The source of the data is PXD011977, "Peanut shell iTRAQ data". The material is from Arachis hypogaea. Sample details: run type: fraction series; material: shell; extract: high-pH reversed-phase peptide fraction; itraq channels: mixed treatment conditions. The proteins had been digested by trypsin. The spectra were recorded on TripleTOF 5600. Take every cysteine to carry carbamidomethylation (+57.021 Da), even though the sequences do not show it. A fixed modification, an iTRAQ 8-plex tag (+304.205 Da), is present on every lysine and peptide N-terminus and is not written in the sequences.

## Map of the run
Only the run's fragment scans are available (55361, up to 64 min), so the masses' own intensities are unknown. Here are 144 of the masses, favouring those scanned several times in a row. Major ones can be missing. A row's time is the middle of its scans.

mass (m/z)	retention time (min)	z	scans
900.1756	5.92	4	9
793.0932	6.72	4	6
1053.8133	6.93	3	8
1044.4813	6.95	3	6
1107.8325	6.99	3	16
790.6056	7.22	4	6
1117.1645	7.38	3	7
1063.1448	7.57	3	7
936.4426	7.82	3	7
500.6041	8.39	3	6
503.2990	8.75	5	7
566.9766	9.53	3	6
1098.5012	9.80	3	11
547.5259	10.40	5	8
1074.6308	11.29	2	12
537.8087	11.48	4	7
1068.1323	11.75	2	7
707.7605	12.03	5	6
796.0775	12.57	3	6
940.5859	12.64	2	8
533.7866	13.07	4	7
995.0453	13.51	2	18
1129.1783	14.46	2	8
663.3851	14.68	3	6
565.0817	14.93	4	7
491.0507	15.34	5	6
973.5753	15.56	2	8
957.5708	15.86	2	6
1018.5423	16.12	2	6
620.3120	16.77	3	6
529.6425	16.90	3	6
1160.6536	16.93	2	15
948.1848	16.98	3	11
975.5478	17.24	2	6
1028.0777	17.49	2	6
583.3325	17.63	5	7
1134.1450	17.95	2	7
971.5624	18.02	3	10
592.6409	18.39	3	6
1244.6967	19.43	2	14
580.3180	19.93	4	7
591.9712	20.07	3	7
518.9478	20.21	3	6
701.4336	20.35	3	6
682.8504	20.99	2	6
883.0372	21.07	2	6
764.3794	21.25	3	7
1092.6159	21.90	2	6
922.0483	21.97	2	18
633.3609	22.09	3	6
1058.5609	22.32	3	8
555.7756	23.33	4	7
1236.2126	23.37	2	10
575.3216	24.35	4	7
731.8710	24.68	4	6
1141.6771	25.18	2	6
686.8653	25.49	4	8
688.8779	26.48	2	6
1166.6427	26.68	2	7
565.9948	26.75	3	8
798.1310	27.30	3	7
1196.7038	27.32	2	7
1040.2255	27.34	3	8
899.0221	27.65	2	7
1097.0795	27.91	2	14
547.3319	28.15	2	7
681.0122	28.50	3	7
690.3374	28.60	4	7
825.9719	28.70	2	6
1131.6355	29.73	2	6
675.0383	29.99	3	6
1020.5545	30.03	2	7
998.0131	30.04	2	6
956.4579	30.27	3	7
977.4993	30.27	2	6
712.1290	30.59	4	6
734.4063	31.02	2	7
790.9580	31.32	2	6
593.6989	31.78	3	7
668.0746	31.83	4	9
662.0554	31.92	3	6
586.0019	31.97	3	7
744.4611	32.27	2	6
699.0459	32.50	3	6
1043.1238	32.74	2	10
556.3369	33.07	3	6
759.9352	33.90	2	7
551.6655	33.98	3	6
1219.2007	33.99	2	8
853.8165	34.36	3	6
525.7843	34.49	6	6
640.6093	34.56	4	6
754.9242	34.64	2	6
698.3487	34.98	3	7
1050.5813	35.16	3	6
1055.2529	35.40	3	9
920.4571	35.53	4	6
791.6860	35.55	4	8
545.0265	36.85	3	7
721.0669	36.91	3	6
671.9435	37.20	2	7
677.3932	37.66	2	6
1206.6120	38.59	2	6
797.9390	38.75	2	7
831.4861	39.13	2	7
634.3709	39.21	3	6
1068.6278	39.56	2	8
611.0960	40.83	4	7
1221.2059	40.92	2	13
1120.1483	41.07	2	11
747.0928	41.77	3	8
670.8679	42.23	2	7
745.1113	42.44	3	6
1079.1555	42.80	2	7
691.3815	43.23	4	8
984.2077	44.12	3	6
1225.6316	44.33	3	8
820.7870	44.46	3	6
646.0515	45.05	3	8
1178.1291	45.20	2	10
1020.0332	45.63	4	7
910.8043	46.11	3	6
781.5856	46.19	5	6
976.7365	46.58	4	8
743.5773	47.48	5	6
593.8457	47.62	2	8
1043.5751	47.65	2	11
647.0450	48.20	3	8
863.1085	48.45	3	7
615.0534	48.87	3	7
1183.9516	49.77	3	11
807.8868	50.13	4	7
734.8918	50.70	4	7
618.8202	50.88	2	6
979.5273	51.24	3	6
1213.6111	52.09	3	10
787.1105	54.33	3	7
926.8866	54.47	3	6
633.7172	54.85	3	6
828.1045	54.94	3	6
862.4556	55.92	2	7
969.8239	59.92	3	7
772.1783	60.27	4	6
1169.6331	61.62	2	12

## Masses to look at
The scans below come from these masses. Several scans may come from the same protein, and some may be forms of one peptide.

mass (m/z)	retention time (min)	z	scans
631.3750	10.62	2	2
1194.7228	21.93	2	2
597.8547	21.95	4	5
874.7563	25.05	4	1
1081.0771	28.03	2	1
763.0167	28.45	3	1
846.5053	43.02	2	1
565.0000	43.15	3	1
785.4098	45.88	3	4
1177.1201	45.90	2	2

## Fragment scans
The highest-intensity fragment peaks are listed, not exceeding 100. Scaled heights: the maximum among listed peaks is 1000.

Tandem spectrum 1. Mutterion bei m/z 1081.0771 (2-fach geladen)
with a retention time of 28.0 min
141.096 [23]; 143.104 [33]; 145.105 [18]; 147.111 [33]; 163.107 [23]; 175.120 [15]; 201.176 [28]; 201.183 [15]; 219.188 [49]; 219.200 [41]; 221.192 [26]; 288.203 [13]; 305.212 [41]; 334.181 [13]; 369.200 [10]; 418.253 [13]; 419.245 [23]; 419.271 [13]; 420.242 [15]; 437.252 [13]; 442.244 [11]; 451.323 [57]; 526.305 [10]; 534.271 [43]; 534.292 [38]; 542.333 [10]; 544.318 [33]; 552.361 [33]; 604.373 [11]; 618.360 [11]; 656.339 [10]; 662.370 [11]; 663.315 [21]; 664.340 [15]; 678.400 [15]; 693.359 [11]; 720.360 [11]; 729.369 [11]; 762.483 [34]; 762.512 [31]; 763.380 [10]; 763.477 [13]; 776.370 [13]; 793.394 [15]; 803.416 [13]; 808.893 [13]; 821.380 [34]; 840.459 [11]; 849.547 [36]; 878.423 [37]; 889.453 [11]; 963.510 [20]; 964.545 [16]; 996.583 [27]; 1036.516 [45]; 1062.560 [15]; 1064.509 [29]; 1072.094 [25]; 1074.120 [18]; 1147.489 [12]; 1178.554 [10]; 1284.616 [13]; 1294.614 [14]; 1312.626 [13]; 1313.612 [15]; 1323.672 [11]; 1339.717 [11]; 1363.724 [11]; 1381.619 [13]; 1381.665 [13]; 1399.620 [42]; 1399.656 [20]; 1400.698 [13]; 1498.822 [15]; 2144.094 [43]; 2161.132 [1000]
Putative IDs:
1) NDEGTGWTFSPLTK (98%)
From: Starch synthase, chloroplastic/amyloplastic (Ahy_A07g034113, A0A445CAY5)
Labelled peaks: y1 = 451.323; y2 = 552.361; y4 = 762.512; y5 = 849.547; y6 = 996.583; y11 = 1498.822; b2 = 534.292; b3 = 663.315; b4 = 720.360; b5 = 821.380; b6 = 878.423; b7 = 1064.509; b9 = 1312.626; b10 = 1399.656; y9-NH3++ = 662.370; b9-H2O = 1294.614; b10-H2O = 1381.619; a7 = 1036.516; prec-H2O++ = 1072.094

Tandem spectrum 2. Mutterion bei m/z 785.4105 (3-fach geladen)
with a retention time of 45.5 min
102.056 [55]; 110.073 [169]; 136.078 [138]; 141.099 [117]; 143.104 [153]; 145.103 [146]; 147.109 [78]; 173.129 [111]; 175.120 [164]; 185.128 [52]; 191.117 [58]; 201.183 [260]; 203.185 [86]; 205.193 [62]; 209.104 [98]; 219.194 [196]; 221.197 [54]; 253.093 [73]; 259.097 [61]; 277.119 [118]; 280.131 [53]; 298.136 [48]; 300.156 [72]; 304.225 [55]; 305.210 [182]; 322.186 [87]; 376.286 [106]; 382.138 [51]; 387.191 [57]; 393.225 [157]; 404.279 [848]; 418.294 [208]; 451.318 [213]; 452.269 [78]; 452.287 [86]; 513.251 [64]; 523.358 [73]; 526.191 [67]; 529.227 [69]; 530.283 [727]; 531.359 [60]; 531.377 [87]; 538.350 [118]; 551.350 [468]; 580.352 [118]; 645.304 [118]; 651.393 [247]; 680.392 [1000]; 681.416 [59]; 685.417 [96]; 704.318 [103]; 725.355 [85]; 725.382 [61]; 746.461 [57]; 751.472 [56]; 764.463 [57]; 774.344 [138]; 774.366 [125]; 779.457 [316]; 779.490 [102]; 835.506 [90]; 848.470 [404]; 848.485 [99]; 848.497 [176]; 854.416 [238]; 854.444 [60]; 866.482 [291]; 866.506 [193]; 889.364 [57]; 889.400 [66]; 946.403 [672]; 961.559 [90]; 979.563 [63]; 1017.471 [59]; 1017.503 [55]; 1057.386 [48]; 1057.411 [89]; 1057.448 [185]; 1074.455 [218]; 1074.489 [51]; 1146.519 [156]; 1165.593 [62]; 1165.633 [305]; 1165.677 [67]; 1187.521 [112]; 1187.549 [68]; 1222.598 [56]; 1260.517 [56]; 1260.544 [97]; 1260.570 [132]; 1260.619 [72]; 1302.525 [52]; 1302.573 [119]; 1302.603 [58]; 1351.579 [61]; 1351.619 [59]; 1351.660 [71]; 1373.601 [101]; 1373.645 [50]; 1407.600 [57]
Putative IDs:
1) ILTNMDDDEVFAFSK at M+1 (85%)
From: Pyridoxal 5'-phosphate synthase-like subunit PDX1 (Ahy_B09g094862, A0A444XCB7)
Labelled peaks: y1 = 451.318; y2 = 538.350; y3 = 685.417; y5++ = 452.269; b1 = 418.294; b2 = 531.377; b4 = 746.461; b8 = 1222.598; b9 = 1351.619; imm E = 102.056; whole tag = 305.210

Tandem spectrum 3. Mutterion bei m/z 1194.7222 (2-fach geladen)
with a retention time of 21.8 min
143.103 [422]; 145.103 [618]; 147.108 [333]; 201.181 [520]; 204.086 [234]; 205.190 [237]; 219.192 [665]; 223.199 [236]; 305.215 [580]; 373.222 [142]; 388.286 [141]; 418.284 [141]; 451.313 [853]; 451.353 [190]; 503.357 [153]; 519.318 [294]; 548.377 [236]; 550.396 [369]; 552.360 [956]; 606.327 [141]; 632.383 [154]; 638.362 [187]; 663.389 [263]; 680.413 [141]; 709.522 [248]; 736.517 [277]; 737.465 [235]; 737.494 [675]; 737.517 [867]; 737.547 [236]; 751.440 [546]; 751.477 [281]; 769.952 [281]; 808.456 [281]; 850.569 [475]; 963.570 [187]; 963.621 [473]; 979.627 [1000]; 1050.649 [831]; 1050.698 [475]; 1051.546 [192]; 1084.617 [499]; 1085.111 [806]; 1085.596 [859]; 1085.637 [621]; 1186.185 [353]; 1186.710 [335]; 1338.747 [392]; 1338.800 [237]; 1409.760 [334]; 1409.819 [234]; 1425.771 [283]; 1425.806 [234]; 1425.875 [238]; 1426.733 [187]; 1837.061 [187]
Putative IDs:
1) KIEAPYDLVAQTK (99%)
From: Pyridoxal 5'-phosphate synthase-like subunit PDX1 (Ahy_B09g094862, A0A444XCB7)
Labelled peaks: y1 = 451.313; y2 = 552.360; y3 = 680.413; y6 = 963.621; y9 = 1338.747; y10 = 1409.819; b1 = 737.517; b3 = 979.627; b4 = 1050.649; b7 = 1425.806; b8++ = 769.952; b11 = 1837.061; y3-NH3 = 663.389; a1 = 709.522; prec-NH3++ = 1186.185

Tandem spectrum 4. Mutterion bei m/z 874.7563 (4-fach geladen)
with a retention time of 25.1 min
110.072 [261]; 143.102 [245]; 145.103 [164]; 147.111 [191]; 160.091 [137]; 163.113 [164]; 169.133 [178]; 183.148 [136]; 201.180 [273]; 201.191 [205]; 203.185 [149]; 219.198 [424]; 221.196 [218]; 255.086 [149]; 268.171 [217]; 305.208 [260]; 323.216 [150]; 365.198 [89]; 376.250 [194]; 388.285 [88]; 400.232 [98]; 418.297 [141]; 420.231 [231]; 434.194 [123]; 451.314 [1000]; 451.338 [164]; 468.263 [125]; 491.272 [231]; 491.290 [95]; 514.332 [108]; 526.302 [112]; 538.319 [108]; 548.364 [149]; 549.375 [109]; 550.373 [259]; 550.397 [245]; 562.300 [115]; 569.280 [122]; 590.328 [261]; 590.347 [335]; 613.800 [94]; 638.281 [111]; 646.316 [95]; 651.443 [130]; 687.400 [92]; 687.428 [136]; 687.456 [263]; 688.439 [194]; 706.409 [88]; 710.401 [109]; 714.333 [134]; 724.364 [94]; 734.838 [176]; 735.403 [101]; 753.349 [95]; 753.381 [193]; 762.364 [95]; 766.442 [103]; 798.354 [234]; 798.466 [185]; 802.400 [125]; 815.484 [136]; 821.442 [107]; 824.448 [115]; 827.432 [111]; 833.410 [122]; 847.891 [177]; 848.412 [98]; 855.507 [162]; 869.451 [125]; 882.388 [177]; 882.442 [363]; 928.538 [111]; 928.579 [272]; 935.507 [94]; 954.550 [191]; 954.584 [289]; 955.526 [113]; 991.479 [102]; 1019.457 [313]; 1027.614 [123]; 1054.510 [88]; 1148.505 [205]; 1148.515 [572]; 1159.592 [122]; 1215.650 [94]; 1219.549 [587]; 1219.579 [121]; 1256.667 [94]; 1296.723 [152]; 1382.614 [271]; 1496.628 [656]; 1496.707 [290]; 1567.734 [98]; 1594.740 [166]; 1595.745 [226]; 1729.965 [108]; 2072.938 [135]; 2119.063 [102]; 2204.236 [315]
Putative IDs:
1) ADVPPAVPVAAPIADGSTPSLVADKPK (90%)
From: AAA+ ATPase domain-containing protein (Ahy_B08g088997, A0A444XWE7)
Labelled peaks: y1 = 451.314; y2 = 548.364; y16 = 2204.236; b1 = 376.250; b2 = 491.272; b3 = 590.347; b4 = 687.400; b7 = 954.550; b5-H2O = 766.442; whole tag = 305.208

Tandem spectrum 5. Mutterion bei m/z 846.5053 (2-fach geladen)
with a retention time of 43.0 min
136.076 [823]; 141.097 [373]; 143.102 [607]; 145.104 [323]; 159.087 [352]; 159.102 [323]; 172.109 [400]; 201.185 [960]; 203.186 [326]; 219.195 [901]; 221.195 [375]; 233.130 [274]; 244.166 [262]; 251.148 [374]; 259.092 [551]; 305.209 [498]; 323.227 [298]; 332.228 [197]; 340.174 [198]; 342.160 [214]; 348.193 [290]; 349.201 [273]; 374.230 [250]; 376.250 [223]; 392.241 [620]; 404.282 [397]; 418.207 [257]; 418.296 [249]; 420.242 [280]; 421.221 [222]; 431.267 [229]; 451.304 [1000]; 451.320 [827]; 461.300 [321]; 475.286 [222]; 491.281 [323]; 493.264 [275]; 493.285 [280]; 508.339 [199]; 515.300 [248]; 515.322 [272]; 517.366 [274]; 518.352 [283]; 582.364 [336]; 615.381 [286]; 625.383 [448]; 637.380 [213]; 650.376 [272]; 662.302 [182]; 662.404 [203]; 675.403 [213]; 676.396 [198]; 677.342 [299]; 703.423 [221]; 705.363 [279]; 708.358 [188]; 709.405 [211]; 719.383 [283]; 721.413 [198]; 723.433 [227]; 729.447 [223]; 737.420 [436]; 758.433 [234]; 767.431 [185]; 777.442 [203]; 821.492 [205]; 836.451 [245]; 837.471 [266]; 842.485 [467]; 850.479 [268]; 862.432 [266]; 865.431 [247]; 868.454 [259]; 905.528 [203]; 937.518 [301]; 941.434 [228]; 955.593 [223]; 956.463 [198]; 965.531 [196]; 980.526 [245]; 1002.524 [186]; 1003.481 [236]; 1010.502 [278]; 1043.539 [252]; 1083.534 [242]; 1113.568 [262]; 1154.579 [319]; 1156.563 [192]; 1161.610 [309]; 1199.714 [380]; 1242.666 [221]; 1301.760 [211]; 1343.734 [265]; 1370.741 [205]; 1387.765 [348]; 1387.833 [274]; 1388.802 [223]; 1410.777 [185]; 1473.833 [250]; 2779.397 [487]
Putative IDs:
1) STPFILFMK (55%)
From: AAA+ ATPase domain-containing protein (Ahy_B08g088997, A0A444XWE7), if the peptide is right
Labelled peaks: y1 = 451.320; y2 = 582.364; y5 = 955.593; y7 = 1199.714; b1 = 392.241; b2 = 493.285; b4 = 737.420; b2-H2O = 475.286; whole tag = 305.209

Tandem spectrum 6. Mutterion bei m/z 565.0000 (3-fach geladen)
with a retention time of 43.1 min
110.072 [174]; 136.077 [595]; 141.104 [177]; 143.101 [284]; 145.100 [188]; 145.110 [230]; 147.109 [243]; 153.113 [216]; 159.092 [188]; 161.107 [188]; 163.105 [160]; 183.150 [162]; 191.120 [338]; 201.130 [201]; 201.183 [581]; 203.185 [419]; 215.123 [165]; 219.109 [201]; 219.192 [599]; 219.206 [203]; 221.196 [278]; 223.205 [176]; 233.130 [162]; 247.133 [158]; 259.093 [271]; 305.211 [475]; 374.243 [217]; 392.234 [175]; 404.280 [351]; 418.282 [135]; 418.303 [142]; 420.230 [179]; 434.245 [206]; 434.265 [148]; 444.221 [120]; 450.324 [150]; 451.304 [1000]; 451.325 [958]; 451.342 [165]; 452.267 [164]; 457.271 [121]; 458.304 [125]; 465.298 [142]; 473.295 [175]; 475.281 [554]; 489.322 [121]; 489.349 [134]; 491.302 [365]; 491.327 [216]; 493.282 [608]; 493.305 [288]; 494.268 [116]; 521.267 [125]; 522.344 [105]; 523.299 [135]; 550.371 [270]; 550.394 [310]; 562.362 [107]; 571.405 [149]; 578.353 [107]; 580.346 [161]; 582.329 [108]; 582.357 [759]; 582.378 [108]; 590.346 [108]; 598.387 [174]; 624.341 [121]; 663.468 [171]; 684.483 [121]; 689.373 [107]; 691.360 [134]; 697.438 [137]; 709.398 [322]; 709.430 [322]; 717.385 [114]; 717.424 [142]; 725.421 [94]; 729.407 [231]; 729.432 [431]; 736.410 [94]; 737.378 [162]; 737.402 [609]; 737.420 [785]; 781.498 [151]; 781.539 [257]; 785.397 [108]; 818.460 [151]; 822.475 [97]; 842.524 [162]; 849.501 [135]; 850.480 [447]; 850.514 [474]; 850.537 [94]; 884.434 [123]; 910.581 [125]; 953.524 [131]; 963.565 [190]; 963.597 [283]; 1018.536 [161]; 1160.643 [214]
Putative IDs:
1) STPFILFMK at M+1 (99%)
From: AAA+ ATPase domain-containing protein (Ahy_B08g088997, A0A444XWE7)
Labelled peaks: y1 = 451.325; y2 = 582.357; y3 = 729.432; y4 = 842.524; y8+++ = 434.265; b2 = 493.305; b3 = 590.346; b4 = 737.420; b5 = 850.514; b6 = 963.597; b2-H2O = 475.281; a2 = 465.298; a3 = 562.362; a4 = 709.430

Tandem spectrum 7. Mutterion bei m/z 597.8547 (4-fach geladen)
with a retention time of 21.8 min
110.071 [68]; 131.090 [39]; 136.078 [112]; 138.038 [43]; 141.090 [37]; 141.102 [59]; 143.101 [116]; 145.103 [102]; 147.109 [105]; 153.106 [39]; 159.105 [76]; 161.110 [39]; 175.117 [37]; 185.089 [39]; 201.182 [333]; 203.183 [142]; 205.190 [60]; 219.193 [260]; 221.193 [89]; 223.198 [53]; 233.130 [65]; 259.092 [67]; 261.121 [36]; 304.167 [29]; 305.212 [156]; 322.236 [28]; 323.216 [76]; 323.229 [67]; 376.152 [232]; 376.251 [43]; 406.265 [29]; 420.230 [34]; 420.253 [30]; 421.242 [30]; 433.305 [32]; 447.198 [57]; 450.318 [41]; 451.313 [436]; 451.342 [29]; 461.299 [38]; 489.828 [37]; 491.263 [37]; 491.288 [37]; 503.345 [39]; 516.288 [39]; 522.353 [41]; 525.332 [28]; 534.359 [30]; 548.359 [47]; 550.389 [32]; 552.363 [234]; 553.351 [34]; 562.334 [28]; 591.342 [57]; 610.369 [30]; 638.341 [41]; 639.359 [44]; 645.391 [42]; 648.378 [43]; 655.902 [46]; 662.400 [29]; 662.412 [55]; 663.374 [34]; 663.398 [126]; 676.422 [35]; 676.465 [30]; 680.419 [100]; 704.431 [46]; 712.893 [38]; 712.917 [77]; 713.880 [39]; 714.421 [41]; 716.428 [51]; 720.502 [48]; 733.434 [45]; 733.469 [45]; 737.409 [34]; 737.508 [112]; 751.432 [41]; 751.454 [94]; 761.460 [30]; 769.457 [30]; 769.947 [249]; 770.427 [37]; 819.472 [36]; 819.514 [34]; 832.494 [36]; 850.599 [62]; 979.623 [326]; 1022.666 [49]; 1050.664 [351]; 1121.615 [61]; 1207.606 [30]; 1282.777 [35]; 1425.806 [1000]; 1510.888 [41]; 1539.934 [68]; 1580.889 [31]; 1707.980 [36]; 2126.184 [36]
Same neutral mass as scan 3, at another charge and at about the same time. The peaks in common include that scan's b1, b3, b4, b7, b8++, y1, y2 and y3.
Putative IDs:
1) KIEAPYDLVAQTK (99%)
From: Pyridoxal 5'-phosphate synthase-like subunit PDX1 (Ahy_B09g094862, A0A444XCB7)
Labelled peaks: y1 = 451.313; y2 = 552.363; y3 = 680.419; y4 = 751.454; b1 = 737.508; b2 = 850.599; b3 = 979.623; b4 = 1050.664; b6++ = 655.902; b7 = 1425.806; b8++ = 769.947; b9++ = 819.472; y1-H2O = 433.305; y2-H2O = 534.359; y3-H2O = 662.412; y3-NH3 = 663.398; y4-H2O = 733.434; a4 = 1022.666; PY internal = 261.121; imm Y = 136.078; whole tag = 305.212

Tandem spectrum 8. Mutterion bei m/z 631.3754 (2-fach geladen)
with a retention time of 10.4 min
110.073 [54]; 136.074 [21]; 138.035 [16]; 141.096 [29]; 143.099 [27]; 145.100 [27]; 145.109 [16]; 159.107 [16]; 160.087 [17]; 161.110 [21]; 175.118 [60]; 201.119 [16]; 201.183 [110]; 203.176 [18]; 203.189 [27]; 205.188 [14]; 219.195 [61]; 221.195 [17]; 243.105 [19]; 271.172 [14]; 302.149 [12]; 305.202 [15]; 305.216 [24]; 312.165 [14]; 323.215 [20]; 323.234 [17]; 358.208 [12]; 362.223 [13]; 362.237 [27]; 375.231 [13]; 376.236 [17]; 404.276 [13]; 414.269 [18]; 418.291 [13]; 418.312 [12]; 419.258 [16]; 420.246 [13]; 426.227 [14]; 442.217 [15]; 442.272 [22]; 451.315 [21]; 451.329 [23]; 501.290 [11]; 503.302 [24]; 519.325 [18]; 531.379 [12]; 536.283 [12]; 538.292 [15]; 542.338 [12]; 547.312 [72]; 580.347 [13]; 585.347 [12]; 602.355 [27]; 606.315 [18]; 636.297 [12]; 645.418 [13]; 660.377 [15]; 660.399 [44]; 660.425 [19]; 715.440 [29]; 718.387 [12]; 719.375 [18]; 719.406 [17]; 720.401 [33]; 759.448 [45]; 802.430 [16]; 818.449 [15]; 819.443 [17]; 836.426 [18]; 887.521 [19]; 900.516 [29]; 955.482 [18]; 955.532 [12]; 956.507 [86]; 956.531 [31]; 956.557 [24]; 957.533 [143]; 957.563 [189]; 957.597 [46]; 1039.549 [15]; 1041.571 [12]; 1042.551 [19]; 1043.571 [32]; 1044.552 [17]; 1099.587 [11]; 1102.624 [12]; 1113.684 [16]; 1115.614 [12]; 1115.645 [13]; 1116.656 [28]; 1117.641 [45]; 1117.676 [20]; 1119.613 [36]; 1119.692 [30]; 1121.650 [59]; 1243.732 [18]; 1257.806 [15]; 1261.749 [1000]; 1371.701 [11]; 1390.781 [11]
Putative IDs:
1) GGQIVQSIR (99%)
From: K Homology domain-containing protein (Ahy_B04g073237, A0A444ZQ39)
Labelled peaks: y1 = 175.118; y3 = 375.231; y4 = 503.302; y5 = 602.355; y6 = 715.440; y8 = 900.516; b1 = 362.237; b2 = 419.258; b3 = 547.312; b4 = 660.399; b6 = 887.521; y2-NH3 = 271.172; y3-NH3 = 358.208; y5-NH3 = 585.347; b7-H2O = 956.557; b7-NH3 = 957.533; a3 = 519.325; prec = 1261.749

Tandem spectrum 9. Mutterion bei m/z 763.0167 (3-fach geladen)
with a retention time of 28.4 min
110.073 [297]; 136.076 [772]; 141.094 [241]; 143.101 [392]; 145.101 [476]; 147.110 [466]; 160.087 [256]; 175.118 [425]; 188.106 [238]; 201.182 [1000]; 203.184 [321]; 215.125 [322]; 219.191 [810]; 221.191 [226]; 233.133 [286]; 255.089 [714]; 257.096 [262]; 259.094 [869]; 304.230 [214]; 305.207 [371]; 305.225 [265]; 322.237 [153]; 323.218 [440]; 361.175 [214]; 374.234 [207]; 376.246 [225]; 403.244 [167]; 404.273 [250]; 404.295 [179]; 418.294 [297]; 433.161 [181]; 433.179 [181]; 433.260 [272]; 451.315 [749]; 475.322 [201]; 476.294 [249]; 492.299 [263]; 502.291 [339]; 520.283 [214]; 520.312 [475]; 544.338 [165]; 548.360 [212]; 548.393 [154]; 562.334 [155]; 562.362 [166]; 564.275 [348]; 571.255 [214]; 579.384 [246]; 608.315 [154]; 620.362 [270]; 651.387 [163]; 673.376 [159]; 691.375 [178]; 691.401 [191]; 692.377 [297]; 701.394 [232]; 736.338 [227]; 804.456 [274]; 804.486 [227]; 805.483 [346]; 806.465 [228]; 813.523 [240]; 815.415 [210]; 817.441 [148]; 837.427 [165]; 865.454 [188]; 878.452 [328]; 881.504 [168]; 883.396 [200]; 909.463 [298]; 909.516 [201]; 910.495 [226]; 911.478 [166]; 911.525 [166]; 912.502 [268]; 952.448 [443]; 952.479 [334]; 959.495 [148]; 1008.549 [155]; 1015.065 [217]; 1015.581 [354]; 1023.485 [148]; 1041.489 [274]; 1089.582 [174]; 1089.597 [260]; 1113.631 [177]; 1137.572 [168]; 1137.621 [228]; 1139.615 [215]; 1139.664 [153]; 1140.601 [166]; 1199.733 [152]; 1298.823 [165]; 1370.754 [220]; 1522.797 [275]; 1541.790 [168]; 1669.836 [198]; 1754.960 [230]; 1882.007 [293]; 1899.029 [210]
Putative IDs:
1) AGSPYGDMYGTFGDNQFR (60%)
From: Starch synthase, chloroplastic/amyloplastic (Ahy_A07g034113, A0A445CAY5), if the peptide is right
Labelled peaks: y1 = 175.118; y6 = 736.338; y7 = 883.396; y9 = 1041.489; b1 = 376.246; b3 = 520.312; b6 = 837.427; b7 = 952.479; y9-H2O = 1023.485; b3-H2O = 502.291; a3 = 492.299; imm Y = 136.076

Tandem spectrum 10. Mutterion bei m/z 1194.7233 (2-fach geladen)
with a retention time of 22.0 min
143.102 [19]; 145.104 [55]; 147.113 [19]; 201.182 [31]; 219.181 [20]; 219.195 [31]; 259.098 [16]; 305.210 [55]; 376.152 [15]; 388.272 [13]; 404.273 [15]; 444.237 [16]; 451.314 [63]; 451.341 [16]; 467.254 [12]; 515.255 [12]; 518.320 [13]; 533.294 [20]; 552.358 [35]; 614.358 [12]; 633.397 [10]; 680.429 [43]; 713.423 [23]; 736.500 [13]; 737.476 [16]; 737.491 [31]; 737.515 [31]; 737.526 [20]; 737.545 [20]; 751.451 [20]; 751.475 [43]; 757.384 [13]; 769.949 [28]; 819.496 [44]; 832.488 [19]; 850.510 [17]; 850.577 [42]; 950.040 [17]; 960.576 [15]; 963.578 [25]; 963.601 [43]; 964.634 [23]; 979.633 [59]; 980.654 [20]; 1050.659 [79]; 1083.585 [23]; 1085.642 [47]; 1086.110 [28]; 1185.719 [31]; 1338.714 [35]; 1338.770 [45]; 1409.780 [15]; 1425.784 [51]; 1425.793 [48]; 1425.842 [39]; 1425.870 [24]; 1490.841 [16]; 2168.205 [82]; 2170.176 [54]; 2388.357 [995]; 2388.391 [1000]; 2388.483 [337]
The same precursor as scan 3 and at about the same time. Shared peaks include scan 3's b3, b4, b8++, y1, y2, y3, y6 and y9.
Putative IDs:
1) KIEAPYDLVAQTK (90%)
From: Pyridoxal 5'-phosphate synthase-like subunit PDX1 (Ahy_B09g094862, A0A444XCB7)
Labelled peaks: y1 = 451.314; y2 = 552.358; y3 = 680.429; y4 = 751.451; y5 = 850.510; y6 = 963.601; y9 = 1338.770; y10 = 1409.780; b1 = 737.515; b2 = 850.577; b3 = 979.633; b4 = 1050.659; b7 = 1425.842; b7++ = 713.423; b8++ = 769.949; b9++ = 819.496; prec-H2O++ = 1185.719; whole tag = 305.210

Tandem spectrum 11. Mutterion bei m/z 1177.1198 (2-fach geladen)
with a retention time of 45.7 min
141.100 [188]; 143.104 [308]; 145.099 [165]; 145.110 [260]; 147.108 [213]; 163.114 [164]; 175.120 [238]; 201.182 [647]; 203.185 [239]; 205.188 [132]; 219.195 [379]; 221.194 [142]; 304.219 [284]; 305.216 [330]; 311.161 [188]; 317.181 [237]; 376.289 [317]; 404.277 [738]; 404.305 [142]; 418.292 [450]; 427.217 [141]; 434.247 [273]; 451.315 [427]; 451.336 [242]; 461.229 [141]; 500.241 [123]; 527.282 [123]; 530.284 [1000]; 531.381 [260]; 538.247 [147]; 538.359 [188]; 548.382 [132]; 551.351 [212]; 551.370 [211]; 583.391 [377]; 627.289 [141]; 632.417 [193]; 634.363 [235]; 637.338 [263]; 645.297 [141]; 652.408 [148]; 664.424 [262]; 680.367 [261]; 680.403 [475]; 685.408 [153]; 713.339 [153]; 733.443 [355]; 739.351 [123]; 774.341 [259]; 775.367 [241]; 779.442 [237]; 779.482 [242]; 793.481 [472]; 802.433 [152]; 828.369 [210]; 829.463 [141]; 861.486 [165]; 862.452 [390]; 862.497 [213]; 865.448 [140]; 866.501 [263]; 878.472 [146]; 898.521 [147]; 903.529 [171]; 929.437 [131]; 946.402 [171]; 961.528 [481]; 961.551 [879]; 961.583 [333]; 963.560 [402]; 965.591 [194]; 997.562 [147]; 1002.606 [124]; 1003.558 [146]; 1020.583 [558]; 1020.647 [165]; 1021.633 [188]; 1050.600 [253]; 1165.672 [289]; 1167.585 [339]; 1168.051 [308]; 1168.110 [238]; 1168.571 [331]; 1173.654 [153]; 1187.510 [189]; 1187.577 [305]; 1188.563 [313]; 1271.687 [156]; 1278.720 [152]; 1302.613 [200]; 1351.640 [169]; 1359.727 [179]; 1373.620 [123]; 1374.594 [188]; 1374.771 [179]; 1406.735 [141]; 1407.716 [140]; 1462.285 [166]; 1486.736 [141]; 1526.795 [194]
Putative IDs:
1) ILTNMDDDEVFAFSK (90%)
From: Pyridoxal 5'-phosphate synthase-like subunit PDX1 (Ahy_B09g094862, A0A444XCB7)
Labelled peaks: y1 = 451.315; y2 = 538.359; y3 = 685.408; y5 = 903.529; y6 = 1002.606; b1 = 418.292; b2 = 531.381; b3 = 632.417; b9 = 1351.640; prec-H2O++ = 1168.110; whole tag = 305.216

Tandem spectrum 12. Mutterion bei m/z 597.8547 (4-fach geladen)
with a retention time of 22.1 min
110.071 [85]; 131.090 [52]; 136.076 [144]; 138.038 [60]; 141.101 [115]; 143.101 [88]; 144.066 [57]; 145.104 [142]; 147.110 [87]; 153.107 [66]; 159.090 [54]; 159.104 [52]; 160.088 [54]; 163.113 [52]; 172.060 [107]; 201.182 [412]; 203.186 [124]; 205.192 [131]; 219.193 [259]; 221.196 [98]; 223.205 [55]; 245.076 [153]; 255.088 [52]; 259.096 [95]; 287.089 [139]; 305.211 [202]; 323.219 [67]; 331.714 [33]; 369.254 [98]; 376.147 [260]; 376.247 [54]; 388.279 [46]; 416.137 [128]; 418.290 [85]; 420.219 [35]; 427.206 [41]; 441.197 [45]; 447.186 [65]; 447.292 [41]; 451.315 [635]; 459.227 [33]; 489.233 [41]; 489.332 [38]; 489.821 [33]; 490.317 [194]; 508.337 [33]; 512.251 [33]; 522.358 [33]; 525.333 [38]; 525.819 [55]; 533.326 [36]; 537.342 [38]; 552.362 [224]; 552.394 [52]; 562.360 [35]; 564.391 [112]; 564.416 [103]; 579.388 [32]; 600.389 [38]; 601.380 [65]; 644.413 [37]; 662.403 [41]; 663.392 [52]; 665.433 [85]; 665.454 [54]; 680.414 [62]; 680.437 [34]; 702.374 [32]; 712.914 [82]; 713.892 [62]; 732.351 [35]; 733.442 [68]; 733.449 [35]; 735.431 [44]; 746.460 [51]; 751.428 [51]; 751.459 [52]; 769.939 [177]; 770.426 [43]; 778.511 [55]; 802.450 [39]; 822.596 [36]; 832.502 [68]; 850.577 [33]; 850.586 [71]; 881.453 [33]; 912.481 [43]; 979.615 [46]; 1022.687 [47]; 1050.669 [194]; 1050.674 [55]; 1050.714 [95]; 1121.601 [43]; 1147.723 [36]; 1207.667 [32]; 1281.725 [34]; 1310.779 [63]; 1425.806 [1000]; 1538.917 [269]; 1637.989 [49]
Same precursor as scan 7 and at about the same time. Shared peaks include that scan's b3, b4, b7, b8++, y1, y2, y3 and y4.
Putative IDs:
1) KIEAPYDLVAQTK (99%)
From: Pyridoxal 5'-phosphate synthase-like subunit PDX1 (Ahy_B09g094862, A0A444XCB7)
Labelled peaks: y1 = 451.315; y2 = 552.362; y3 = 680.414; y4 = 751.459; b1++ = 369.254; b2 = 850.586; b3 = 979.615; b3++ = 490.317; b4 = 1050.674; b5 = 1147.723; b6 = 1310.779; b7 = 1425.806; b8 = 1538.917; b8++ = 769.939; b9 = 1637.989; y3-H2O = 662.403; y3-NH3 = 663.392; y3-H2O++ = 331.714; y4-H2O = 733.449; y5-H2O = 832.502; a2 = 822.596; PYD internal = 376.147; APYD internal = 447.186; PYDL internal = 489.233; imm Y = 136.076; whole tag = 305.211

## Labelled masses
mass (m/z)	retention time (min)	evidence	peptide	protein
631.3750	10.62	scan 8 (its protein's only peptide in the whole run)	GGQIVQSIR	K Homology domain-containing protein (A0A444ZQ39) (rests on one peptide)
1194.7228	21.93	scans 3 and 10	KIEAPYDLVAQTK	Pyridoxal 5'-phosphate synthase-like subunit PDX1 (A0A444XCB7)
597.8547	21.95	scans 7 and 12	KIEAPYDLVAQTK	Pyridoxal 5'-phosphate synthase-like subunit PDX1 (A0A444XCB7)
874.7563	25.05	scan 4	ADVPPAVPVAAPIADGSTPSLVADKPK	AAA+ ATPase domain-containing protein (A0A444XWE7)
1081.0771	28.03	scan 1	NDEGTGWTFSPLTK	Starch synthase, chloroplastic/amyloplastic (A0A445CAY5)
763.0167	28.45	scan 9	AGSPYGDMYGTFGDNQFR (uncertain)	Starch synthase, chloroplastic/amyloplastic (A0A445CAY5), if the peptide is right
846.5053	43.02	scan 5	STPFILFMK (uncertain)	AAA+ ATPase domain-containing protein (A0A444XWE7), if the peptide is right
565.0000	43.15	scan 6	STPFILFMK at M+1	AAA+ ATPase domain-containing protein (A0A444XWE7)
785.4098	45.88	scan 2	ILTNMDDDEVFAFSK at M+1	Pyridoxal 5'-phosphate synthase-like subunit PDX1 (A0A444XCB7)
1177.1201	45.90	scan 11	ILTNMDDDEVFAFSK	Pyridoxal 5'-phosphate synthase-like subunit PDX1 (A0A444XCB7)

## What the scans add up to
- Scans 2, 3, 7, 10, 11 and 12: 2 peptides of Pyridoxal 5'-phosphate synthase-like subunit PDX1 (Ahy_B09g094862, A0A444XCB7). These scans cover residues 187-214 of its 301 residues.
- Scans 4 and 6: 2 peptides of AAA+ ATPase domain-containing protein (Ahy_B08g088997, A0A444XWE7). These scans cover residues 83-109 and 683-691 of its 1210 residues. Scan 5 may belong here too.